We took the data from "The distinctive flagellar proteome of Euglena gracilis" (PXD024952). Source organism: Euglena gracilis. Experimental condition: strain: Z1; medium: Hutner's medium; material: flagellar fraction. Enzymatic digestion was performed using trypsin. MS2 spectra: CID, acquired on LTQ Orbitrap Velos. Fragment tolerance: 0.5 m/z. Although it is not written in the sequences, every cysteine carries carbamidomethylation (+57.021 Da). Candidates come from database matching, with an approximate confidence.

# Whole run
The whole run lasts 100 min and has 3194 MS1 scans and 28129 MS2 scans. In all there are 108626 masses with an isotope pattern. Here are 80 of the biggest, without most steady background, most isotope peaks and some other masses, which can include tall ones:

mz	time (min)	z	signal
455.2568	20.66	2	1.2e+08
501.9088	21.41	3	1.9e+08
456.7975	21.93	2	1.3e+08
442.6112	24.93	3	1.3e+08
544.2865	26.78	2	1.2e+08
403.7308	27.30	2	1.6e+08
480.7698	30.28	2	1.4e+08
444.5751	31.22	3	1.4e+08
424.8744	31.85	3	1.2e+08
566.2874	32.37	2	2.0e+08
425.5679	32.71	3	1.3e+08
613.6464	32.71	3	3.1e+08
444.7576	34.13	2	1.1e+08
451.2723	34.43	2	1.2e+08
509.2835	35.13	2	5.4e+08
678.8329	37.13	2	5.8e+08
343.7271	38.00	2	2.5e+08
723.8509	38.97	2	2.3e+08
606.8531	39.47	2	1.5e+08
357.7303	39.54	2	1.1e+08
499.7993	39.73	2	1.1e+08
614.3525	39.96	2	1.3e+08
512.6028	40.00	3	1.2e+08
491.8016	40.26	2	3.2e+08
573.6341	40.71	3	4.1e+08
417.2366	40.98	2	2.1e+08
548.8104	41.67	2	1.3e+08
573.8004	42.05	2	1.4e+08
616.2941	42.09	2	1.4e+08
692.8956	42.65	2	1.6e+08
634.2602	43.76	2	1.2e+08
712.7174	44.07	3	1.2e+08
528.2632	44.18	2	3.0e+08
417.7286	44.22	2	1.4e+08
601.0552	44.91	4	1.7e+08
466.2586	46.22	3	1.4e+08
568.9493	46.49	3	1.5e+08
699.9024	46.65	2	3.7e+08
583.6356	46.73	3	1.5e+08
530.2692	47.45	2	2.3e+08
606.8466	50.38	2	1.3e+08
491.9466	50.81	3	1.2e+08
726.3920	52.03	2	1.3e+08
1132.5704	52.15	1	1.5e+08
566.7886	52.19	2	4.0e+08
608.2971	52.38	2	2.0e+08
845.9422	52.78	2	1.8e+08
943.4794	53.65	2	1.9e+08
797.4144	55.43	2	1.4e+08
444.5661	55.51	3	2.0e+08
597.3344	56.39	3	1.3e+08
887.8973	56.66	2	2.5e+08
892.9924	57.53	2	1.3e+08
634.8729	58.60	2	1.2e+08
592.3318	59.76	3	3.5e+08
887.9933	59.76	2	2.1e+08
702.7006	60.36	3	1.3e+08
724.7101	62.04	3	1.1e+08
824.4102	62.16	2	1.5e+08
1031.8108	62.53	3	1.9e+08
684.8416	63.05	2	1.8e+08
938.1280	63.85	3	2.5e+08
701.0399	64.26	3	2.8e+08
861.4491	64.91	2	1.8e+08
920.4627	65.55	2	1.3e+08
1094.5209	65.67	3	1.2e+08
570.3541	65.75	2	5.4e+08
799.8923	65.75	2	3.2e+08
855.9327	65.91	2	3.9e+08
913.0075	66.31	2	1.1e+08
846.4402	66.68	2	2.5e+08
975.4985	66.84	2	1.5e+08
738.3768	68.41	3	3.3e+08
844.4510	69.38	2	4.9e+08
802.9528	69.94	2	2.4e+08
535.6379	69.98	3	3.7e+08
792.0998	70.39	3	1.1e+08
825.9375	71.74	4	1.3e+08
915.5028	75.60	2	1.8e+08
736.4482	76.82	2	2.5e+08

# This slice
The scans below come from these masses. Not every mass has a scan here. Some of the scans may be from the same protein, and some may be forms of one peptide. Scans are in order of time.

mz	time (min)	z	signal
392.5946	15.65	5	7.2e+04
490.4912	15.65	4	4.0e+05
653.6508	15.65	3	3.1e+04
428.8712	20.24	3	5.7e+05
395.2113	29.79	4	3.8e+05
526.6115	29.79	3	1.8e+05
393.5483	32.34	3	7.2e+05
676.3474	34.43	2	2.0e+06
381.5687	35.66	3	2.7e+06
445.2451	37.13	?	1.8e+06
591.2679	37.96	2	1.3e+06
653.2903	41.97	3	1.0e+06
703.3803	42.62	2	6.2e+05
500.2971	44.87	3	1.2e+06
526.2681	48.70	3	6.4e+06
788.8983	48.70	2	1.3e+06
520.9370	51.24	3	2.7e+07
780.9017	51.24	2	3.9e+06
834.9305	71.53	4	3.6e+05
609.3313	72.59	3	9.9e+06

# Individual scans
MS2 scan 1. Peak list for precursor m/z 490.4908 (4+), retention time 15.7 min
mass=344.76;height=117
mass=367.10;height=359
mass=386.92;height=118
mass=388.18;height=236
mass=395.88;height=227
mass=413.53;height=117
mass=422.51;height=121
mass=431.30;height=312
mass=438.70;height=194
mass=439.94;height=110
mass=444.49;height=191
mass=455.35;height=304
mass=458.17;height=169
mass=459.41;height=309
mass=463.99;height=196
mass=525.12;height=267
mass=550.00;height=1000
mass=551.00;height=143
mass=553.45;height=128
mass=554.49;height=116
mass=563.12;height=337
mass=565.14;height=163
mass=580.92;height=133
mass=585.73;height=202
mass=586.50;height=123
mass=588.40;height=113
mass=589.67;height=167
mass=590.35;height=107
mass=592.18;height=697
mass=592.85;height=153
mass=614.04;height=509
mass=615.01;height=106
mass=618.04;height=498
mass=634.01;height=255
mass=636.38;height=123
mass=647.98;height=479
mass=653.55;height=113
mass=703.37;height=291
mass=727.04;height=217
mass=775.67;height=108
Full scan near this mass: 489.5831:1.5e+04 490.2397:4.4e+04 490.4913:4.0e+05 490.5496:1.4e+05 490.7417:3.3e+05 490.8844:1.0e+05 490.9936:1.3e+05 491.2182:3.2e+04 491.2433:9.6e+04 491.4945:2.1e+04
ID: ANSHDAHGAPLGKDEAAAAR (secure, 99%)
Source protein: transketolase (A6YAZ5, Euglena gracilis)
Fragment assignments: [(388.18, "y4"), (459.41, "y5"), (588.40, "y6"), (703.37, "y7"), (550.00, "y11(2+)"), (614.04, "y13(2+)"), (455.35, "y14(3+)"), (775.67, "y16(2+)"), (563.12, "y17(3+)"), (592.18, "y18(3+)"), (525.12, "b5"), (395.88, "b8(2+)"), (431.30, "b9(2+)"), (367.10, "y11(3+) or b7(2+)")]

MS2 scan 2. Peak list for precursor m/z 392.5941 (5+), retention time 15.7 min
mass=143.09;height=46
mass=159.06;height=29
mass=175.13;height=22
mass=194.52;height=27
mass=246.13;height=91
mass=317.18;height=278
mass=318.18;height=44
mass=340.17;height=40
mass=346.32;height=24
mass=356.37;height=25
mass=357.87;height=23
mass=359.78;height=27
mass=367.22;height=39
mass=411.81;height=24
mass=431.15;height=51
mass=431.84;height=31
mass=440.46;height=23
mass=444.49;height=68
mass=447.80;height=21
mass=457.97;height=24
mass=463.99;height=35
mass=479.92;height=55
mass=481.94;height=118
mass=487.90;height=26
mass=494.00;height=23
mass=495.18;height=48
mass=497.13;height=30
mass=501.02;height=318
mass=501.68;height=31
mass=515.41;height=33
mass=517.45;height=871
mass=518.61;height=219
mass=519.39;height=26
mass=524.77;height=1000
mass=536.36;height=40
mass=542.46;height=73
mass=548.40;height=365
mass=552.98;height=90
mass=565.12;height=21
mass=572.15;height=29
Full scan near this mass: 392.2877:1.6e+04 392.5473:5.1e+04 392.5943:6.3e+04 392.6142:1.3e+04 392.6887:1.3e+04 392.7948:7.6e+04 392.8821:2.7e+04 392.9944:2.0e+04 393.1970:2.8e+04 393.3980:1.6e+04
ID: ANSHDAHGAPLGKDEAAAAR (secure, 99%)
Source protein: transketolase (A6YAZ5, Euglena gracilis)
Fragment assignments: [(175.13, "y1"), (246.13, "y2"), (317.18, "y3"), (517.45, "y16(3+)"), (524.77, "b16(3+)"), (548.40, "b17(3+)"), (501.02, "b15(3+) or y10(2+)")]

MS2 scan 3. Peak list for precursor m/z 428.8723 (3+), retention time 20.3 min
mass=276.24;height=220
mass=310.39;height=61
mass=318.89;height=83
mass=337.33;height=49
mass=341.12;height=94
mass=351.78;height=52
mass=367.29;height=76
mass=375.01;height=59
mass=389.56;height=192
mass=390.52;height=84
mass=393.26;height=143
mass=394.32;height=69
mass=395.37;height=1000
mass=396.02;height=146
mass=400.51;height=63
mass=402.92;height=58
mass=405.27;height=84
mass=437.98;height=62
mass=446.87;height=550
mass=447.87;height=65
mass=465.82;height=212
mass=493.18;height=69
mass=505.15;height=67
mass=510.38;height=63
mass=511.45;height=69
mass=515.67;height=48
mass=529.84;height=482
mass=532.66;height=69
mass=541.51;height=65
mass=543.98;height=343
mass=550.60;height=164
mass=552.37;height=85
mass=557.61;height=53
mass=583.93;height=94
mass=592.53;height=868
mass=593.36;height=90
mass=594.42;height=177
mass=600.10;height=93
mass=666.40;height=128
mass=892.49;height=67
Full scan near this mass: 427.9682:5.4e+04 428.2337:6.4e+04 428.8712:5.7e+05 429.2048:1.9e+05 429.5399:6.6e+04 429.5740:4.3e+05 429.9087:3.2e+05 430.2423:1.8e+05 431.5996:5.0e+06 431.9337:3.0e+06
ID: TPGHPENFETR (secure, 99%)
Source protein: transketolase (A6YAZ5, Euglena gracilis)
Fragment assignments: [(276.24, "y2"), (405.27, "y3"), (552.37, "y4"), (666.40, "y5"), (892.49, "y7"), (446.87, "y7(2+)"), (543.98, "y9(2+)"), (592.53, "y10(2+)"), (395.37, "y10(3+)"), (393.26, "b4"), (310.39, "b6(2+)"), (367.29, "b7(2+)")]

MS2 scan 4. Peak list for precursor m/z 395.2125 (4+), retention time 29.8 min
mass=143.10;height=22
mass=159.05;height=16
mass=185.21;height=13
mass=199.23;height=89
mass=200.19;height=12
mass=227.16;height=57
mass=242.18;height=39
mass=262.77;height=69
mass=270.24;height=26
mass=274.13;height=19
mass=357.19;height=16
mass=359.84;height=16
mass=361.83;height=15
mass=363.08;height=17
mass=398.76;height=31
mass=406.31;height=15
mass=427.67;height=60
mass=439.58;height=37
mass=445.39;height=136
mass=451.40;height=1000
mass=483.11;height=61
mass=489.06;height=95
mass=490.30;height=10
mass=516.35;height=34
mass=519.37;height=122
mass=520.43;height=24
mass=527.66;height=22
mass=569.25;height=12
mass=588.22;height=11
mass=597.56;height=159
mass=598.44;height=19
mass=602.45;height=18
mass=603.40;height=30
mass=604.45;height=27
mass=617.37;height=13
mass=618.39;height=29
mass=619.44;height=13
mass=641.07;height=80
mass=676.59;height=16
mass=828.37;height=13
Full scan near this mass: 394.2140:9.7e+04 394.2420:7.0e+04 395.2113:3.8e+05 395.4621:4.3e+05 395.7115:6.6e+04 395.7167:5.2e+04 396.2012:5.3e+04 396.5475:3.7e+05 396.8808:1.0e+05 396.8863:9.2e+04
ID: IIASGVCHTDLHVR (secure, 99%)
Source protein: alcohol dehydrogenase (Adh, B8QU18, Euglena gracilis)
Fragment assignments: [(262.77, "y4(2+)"), (439.58, "y7(2+)"), (519.37, "y8(2+)"), (597.56, "y10(2+)"), (398.76, "y10(3+)"), (641.07, "y11(2+)"), (427.67, "y11(3+)"), (451.40, "y12(3+)"), (489.06, "y13(3+)"), (227.16, "b2"), (527.66, "b10(2+)"), (445.39, "y12-H2O(3+)"), (199.23, "a2"), (270.24, "a3")]

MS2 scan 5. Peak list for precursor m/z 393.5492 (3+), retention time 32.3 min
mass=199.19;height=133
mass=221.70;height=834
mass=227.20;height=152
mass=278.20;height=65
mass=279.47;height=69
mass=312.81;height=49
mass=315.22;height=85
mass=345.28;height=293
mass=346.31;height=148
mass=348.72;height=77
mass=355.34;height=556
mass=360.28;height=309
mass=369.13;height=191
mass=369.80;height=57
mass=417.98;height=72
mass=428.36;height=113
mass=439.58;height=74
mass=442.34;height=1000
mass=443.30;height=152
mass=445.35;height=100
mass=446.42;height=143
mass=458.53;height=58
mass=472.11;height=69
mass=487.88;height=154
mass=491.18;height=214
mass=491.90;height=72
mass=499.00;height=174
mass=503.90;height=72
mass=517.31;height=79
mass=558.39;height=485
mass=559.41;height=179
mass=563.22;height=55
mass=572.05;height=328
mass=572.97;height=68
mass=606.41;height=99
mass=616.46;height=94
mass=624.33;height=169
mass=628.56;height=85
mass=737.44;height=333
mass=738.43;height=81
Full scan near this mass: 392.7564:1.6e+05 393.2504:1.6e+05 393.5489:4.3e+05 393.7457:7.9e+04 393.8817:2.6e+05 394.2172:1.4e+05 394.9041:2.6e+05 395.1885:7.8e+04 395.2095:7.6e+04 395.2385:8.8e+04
ID: SGHAVGDLPGIR (favoured, 80%)
Source protein: 40S small subunit ribosomal protein uS12 (A0A7L5NU56, Euglena gracilis), if the peptide is right
Fragment assignments: [(345.28, "y3"), (442.34, "y4"), (221.70, "y4(2+)"), (278.20, "y5(2+)"), (624.33, "b7"), (312.81, "b7(2+)"), (737.44, "b8"), (369.13, "b8(2+)"), (417.98, "b9(2+)"), (446.42, "b10(2+)"), (606.41, "b7-H2O"), (360.28, "b8-H2O(2+)"), (443.30, "y4 13C"), (738.43, "b8 13C")]

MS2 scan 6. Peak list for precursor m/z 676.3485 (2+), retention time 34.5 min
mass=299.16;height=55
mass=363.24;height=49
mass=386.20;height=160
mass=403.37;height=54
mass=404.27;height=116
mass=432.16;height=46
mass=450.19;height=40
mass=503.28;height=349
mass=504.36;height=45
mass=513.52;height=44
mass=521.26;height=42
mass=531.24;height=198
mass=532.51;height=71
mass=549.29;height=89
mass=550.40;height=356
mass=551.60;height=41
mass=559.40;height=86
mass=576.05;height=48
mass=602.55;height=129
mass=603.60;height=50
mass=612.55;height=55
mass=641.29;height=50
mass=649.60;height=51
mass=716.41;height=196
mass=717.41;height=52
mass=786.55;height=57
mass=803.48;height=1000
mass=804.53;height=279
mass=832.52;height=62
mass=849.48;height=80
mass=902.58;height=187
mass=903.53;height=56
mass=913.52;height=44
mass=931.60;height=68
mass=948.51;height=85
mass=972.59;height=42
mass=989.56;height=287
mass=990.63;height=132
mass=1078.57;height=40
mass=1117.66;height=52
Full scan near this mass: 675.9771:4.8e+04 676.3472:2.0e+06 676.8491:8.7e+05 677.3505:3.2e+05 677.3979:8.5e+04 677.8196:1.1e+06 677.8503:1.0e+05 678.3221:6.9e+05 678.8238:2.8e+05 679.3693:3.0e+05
ID: FSQSVSNVVEQK (secure, 99%)
Source protein: 40S small subunit ribosomal protein uS13 (A0A7L5NT00, Euglena gracilis)
Fragment assignments: [(404.27, "y3"), (503.28, "y4"), (602.55, "y5"), (716.41, "y6"), (803.48, "y7"), (902.58, "y8"), (989.56, "y9"), (1117.66, "y10"), (559.40, "y10(2+)"), (363.24, "b3"), (450.19, "b4"), (549.29, "b5"), (849.48, "b8"), (948.51, "b9"), (386.20, "y3-H2O"), (972.59, "y9-NH3"), (550.40, "y10-H2O(2+)"), (432.16, "b4-H2O"), (531.24, "b5-H2O"), (832.52, "b8-NH3"), (931.60, "b9-NH3"), (521.26, "a5"), (504.36, "y4 13C"), (603.60, "y5 13C"), (717.41, "y6 13C"), (804.53, "y7 13C"), (903.53, "y8 13C"), (990.63, "y9 13C")]

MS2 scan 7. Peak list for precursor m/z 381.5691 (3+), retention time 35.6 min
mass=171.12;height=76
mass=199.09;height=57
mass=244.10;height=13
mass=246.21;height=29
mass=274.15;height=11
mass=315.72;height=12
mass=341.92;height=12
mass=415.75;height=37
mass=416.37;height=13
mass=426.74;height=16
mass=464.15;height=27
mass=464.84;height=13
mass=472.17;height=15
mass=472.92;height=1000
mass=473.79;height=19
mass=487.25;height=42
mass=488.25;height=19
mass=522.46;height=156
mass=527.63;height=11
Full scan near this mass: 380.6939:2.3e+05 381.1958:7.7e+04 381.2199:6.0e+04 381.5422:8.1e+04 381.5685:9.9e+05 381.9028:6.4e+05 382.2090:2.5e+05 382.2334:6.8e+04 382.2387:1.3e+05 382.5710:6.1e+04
ID: unknown

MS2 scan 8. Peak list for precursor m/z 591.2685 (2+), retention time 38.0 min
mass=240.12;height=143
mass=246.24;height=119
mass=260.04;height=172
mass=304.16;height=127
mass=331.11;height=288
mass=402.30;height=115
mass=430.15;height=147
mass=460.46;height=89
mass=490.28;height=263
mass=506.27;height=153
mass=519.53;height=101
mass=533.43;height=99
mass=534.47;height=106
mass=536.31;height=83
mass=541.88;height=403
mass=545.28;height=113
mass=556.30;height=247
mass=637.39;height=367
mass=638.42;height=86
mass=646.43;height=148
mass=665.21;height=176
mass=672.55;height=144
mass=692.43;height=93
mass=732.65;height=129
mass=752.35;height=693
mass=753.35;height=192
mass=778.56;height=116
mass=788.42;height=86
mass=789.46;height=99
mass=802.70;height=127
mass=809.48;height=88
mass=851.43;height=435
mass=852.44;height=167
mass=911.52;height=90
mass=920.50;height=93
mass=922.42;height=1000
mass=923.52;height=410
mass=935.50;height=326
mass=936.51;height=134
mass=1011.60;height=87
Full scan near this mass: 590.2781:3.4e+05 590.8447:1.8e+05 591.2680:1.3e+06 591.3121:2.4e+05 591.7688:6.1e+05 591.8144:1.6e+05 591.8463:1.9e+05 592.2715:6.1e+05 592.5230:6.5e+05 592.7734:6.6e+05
ID: VCAVDFGEER (secure, 99%)
Source protein: alcohol dehydrogenase (Adh, B8QU18, Euglena gracilis)
Fragment assignments: [(304.16, "y2"), (490.28, "y4"), (637.39, "y5"), (752.35, "y6"), (851.43, "y7"), (922.42, "y8"), (541.88, "y9(2+)"), (260.04, "b2"), (331.11, "b3"), (430.15, "b4"), (545.28, "b5"), (692.43, "b6"), (402.30, "a4"), (638.42, "y5 13C"), (753.35, "y6 13C"), (852.44, "y7 13C"), (923.52, "y8 13C")]

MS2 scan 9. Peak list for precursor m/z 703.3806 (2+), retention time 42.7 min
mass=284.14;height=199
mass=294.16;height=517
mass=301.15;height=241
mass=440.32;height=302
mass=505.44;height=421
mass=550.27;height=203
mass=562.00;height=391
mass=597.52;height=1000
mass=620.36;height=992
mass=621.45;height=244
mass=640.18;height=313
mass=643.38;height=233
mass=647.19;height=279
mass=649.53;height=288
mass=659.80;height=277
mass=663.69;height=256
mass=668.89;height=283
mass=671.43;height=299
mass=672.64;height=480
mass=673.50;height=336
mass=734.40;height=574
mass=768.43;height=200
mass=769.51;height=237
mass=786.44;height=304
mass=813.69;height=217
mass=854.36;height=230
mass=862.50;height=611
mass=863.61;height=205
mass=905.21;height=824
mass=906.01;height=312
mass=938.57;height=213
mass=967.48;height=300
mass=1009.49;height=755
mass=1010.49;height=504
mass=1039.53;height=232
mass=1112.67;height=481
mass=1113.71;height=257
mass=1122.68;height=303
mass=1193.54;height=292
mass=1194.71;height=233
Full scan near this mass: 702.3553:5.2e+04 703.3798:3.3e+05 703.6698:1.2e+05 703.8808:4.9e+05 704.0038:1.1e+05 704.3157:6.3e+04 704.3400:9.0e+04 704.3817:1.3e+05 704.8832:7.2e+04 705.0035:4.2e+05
ID: LVAIM(ox)QNPTQFK (secure, 99%)
Source protein: 40S small subunit ribosomal protein uS13 (A0A7L5NT00, Euglena gracilis)
Fragment assignments: [(294.16, "y2"), (620.36, "y5"), (734.40, "y6"), (862.50, "y7"), (1009.49, "y8"), (505.44, "y8(2+)"), (1122.68, "y9"), (562.00, "y9(2+)"), (1193.54, "y10"), (597.52, "y10(2+)"), (647.19, "y11(2+)"), (284.14, "b3"), (786.44, "b7"), (1112.67, "b10"), (768.43, "b7-H2O"), (769.51, "b7-NH3"), (967.48, "b9-NH3"), (621.45, "y5 13C"), (863.61, "y7 13C"), (1010.49, "y8 13C"), (1113.71, "b10 13C"), (1194.71, "y10 13C")]

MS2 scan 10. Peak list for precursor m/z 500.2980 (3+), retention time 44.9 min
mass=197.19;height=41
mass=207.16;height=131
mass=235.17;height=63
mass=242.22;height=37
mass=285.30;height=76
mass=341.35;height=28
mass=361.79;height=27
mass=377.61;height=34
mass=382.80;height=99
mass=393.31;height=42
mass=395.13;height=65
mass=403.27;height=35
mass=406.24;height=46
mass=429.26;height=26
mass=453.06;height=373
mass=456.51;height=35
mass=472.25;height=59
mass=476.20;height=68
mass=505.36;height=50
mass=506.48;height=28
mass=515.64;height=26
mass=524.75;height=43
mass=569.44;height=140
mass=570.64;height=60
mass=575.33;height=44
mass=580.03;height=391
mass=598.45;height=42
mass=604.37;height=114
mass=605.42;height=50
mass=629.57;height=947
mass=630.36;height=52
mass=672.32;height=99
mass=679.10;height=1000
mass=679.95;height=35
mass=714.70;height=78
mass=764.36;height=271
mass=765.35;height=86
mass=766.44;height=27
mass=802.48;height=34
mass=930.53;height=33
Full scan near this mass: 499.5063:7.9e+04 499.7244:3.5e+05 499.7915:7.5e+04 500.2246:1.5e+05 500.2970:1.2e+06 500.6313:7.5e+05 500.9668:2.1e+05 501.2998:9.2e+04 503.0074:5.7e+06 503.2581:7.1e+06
ID: AAVVEQFGKPLAIR (secure, 99%)
Source protein: alcohol dehydrogenase (Adh, B8QU18, Euglena gracilis)
Fragment assignments: [(472.25, "y4"), (569.44, "y5"), (285.30, "y5(2+)"), (580.03, "y10(2+)"), (629.57, "y11(2+)"), (679.10, "y12(2+)"), (453.06, "y12(3+)"), (714.70, "y13(2+)"), (242.22, "b3"), (598.45, "b6"), (802.48, "b8"), (930.53, "b9")]

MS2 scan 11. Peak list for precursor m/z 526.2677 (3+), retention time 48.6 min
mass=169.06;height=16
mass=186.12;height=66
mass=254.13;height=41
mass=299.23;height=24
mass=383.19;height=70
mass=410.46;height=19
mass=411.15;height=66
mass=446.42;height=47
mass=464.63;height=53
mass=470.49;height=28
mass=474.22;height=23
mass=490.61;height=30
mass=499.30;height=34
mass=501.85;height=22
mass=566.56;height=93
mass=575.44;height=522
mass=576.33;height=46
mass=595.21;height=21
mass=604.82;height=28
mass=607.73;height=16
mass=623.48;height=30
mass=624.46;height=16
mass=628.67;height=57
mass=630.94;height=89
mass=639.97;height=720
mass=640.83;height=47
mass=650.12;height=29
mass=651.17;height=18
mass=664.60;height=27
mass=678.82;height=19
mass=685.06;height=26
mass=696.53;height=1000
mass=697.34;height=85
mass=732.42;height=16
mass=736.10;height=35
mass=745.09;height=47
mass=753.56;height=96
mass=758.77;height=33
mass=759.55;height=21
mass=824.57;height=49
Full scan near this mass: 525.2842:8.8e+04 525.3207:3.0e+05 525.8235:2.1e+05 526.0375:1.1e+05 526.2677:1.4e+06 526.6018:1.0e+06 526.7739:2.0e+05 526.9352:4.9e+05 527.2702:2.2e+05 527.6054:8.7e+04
ID: ANIEEELQM(ox)LKDK (secure, 98%)
Source protein: Paraflagellar rod protein PR40 (O81156, Euglena gracilis)
Fragment assignments: [(446.42, "y7(2+)"), (575.44, "y9(2+)"), (639.97, "y10(2+)"), (696.53, "y11(2+)"), (753.56, "y12(2+)"), (186.12, "b2"), (299.23, "b3"), (566.56, "y9-H2O(2+)"), (630.94, "y10-H2O(2+)"), (411.15, "b4-NH3")]

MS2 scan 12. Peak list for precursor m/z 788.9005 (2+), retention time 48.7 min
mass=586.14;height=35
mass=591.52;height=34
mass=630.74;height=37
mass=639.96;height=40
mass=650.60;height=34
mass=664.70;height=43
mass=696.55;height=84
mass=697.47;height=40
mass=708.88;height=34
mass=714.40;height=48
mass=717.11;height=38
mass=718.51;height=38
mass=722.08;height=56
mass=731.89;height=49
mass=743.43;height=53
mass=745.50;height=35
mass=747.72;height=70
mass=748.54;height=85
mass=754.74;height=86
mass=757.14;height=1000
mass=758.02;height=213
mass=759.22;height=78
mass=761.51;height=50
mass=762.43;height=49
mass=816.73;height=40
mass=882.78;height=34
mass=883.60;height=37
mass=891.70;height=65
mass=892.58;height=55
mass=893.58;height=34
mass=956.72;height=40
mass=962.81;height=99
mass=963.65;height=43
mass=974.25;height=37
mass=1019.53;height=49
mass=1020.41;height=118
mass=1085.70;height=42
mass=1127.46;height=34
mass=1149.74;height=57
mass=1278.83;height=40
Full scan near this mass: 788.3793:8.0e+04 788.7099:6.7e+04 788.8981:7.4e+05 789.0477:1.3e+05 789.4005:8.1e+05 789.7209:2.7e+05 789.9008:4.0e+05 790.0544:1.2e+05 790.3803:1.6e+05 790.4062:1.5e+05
ID: ANIEEELQM(ox)LKDK (probable, 90%)
Source protein: Paraflagellar rod protein PR40 (O81156, Euglena gracilis)
Fragment assignments: [(650.60, "y5"), (891.70, "y7"), (1020.41, "y8"), (1149.74, "y9"), (1278.83, "y10"), (639.96, "y10(2+)"), (696.55, "y11(2+)"), (761.51, "y6-NH3")]

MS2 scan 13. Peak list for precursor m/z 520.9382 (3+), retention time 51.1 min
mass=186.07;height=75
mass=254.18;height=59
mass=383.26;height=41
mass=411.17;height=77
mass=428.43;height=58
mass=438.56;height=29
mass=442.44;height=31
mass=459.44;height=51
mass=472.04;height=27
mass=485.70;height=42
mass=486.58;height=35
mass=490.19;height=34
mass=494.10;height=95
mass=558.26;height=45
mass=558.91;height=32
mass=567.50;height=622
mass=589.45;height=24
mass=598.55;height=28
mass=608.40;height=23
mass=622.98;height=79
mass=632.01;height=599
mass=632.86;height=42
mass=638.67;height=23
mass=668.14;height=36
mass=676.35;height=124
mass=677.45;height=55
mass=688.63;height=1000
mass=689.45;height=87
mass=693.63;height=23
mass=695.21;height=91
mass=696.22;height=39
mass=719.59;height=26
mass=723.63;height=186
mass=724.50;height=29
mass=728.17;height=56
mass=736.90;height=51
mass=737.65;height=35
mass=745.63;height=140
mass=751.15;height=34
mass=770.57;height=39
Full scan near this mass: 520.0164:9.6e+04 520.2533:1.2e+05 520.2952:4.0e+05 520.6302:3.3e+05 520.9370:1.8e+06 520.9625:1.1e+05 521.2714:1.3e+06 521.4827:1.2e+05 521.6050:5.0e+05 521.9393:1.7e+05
Relative to scan 11, this peptide measures about 15.99 Da lighter. Shared peaks include that scan's b2. Shifted by that mass, divided by the ion's charge: scan 11's y9(2+) to 567.50, y10(2+) to 632.01, y11(2+) to 688.63, y12(2+) to 745.63.
ID: ANIEEELQMLKDK (probable, 90%)
Source protein: Paraflagellar rod protein PR40 (O81156, Euglena gracilis)
Fragment assignments: [(567.50, "y9(2+)"), (632.01, "y10(2+)"), (688.63, "y11(2+)"), (745.63, "y12(2+)"), (186.07, "b2"), (411.17, "b4-NH3"), (494.10, "y8-H2O(2+) or y8-NH3(2+)")]

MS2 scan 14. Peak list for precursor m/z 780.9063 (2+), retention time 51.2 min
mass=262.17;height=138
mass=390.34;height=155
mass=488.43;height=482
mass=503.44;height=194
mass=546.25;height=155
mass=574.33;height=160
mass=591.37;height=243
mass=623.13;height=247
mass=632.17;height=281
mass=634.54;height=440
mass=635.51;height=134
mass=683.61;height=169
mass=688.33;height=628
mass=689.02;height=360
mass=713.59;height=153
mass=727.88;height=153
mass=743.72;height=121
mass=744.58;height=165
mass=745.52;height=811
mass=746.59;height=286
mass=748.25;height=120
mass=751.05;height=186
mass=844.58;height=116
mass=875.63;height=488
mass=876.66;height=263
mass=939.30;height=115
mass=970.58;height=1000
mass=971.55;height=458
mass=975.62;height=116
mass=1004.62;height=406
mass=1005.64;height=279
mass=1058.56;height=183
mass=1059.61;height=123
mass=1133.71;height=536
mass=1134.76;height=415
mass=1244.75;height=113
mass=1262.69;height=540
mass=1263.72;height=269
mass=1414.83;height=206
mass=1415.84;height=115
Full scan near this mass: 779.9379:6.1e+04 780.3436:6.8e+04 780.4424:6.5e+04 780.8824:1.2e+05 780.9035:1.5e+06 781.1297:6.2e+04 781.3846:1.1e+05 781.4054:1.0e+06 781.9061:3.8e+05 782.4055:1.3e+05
The same neutral mass as scan 13, at another charge and at about the same time. The peaks in common include scan 13's y10(2+), y11(2+) and y12(2+).
ID: ANIEEELQMLKDK (secure, 99%)
Source protein: Paraflagellar rod protein PR40 (O81156, Euglena gracilis)
Fragment assignments: [(262.17, "y2"), (390.34, "y3"), (503.44, "y4"), (634.54, "y5"), (875.63, "y7"), (1004.62, "y8"), (1133.71, "y9"), (1262.69, "y10"), (632.17, "y10(2+)"), (688.33, "y11(2+)"), (745.52, "y12(2+)"), (1058.56, "b9"), (1414.83, "b12"), (744.58, "y6-H2O"), (1244.75, "y10-H2O"), (623.13, "y10-H2O(2+)"), (635.51, "y5 13C"), (876.66, "y7 13C"), (1005.64, "y8 13C"), (1059.61, "b9 13C"), (1134.76, "y9 13C"), (1263.72, "y10 13C"), (1415.84, "b12 13C")]

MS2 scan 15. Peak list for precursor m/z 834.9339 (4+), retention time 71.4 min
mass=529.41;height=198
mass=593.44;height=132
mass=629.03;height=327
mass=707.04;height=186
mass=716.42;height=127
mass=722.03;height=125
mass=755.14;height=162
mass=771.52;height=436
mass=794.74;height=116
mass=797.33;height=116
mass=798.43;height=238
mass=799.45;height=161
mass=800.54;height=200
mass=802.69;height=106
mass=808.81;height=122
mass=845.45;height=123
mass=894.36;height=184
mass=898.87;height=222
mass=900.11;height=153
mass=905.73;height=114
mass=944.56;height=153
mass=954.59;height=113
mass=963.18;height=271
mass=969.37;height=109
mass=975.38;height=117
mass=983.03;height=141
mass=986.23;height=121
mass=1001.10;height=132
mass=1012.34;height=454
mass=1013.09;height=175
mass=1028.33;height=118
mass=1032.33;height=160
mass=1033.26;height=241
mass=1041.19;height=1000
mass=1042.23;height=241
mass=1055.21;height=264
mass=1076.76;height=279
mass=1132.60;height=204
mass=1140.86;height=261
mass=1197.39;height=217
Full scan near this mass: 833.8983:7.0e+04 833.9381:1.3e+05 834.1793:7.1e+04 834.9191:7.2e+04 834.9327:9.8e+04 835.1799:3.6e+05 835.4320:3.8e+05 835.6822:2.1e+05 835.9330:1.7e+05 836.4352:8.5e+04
ID: FRPTEEALIQAGVEFVHPIEEVEEGNLQR (secure, 99%)
Source protein: Paraflagellar rod protein PR40 (O81156, Euglena gracilis)
Fragment assignments: [(716.42, "y6"), (845.45, "y7"), (898.87, "y15(2+)"), (1041.19, "y18(2+)"), (1076.76, "y19(2+)"), (1140.86, "y20(2+)"), (529.41, "b9(2+)"), (629.03, "b11(2+)"), (771.52, "b14(2+)"), (894.36, "b16(2+)"), (1132.60, "b20(2+)"), (707.04, "b13(2+) or y12(2+)"), (944.56, "y8 or b8"), (963.18, "y16(2+) or b17(2+)"), (1197.39, "y21(2+) or b21(2+)")]

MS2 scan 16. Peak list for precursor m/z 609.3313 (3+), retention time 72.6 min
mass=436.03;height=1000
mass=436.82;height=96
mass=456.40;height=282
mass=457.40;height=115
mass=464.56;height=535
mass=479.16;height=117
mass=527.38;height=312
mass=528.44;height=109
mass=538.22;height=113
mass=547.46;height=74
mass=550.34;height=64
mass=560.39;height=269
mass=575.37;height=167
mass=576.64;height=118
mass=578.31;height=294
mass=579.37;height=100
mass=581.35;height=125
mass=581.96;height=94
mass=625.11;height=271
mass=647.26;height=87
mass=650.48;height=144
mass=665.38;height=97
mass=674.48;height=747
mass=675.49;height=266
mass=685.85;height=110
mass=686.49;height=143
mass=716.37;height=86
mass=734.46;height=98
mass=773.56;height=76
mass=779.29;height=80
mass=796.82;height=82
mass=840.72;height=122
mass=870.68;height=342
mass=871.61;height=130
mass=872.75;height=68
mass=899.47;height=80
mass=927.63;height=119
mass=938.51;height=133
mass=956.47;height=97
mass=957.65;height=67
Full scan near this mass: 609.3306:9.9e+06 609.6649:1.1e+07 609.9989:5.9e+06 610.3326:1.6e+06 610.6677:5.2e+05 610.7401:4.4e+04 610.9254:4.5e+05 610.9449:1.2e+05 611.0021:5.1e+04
ID: unidentified

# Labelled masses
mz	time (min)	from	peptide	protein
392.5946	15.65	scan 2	ANSHDAHGAPLGKDEAAAAR	transketolase (A6YAZ5)
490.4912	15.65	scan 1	ANSHDAHGAPLGKDEAAAAR	transketolase (A6YAZ5)
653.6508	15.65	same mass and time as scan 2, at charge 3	ANSHDAHGAPLGKDEAAAAR	transketolase (A6YAZ5)
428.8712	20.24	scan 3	TPGHPENFETR	transketolase (A6YAZ5)
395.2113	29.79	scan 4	IIASGVCHTDLHVR	Adh
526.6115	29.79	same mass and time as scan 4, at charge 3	IIASGVCHTDLHVR	Adh
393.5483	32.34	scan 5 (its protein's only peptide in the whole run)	SGHAVGDLPGIR (uncertain)	40S small subunit ribosomal protein uS12 (A0A7L5NU56), if the peptide is right (rests on one peptide)
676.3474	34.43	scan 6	FSQSVSNVVEQK	40S small subunit ribosomal protein uS13 (A0A7L5NT00)
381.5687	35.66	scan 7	unknown	-
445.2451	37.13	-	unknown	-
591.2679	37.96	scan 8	VCAVDFGEER	Adh
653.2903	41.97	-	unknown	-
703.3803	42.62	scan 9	LVAIM(ox)QNPTQFK	40S small subunit ribosomal protein uS13 (A0A7L5NT00)
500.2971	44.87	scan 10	AAVVEQFGKPLAIR	Adh
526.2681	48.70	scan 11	ANIEEELQM(ox)LKDK	Paraflagellar rod protein PR40 (O81156)
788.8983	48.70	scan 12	ANIEEELQM(ox)LKDK	Paraflagellar rod protein PR40 (O81156)
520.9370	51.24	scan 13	ANIEEELQMLKDK	Paraflagellar rod protein PR40 (O81156)
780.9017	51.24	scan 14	ANIEEELQMLKDK	Paraflagellar rod protein PR40 (O81156)
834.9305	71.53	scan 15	FRPTEEALIQAGVEFVHPIEEVEEGNLQR	Paraflagellar rod protein PR40 (O81156)
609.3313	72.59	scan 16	unknown	-

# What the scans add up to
- Scans 1, 2 and 3: 2 peptides of transketolase (A6YAZ5, Euglena gracilis). These scans cover residues 257-267 and 416-435 of its 831 residues.
- Scans 4, 8 and 10: 3 peptides of alcohol dehydrogenase (Adh, B8QU18, Euglena gracilis). These scans cover residues 3-16, 32-45 and 192-201 of its 346 residues.
- Scans 6 and 9: 2 peptides of 40S small subunit ribosomal protein uS13 (A0A7L5NT00, Euglena gracilis). These scans cover residues 68-79 and 96-107 of its 153 residues.
- Scans 11, 12, 13, 14 and 15: 2 peptides of Paraflagellar rod protein PR40 (O81156, Euglena gracilis). These scans cover residues 233-245 and 253-281 of its 330 residues.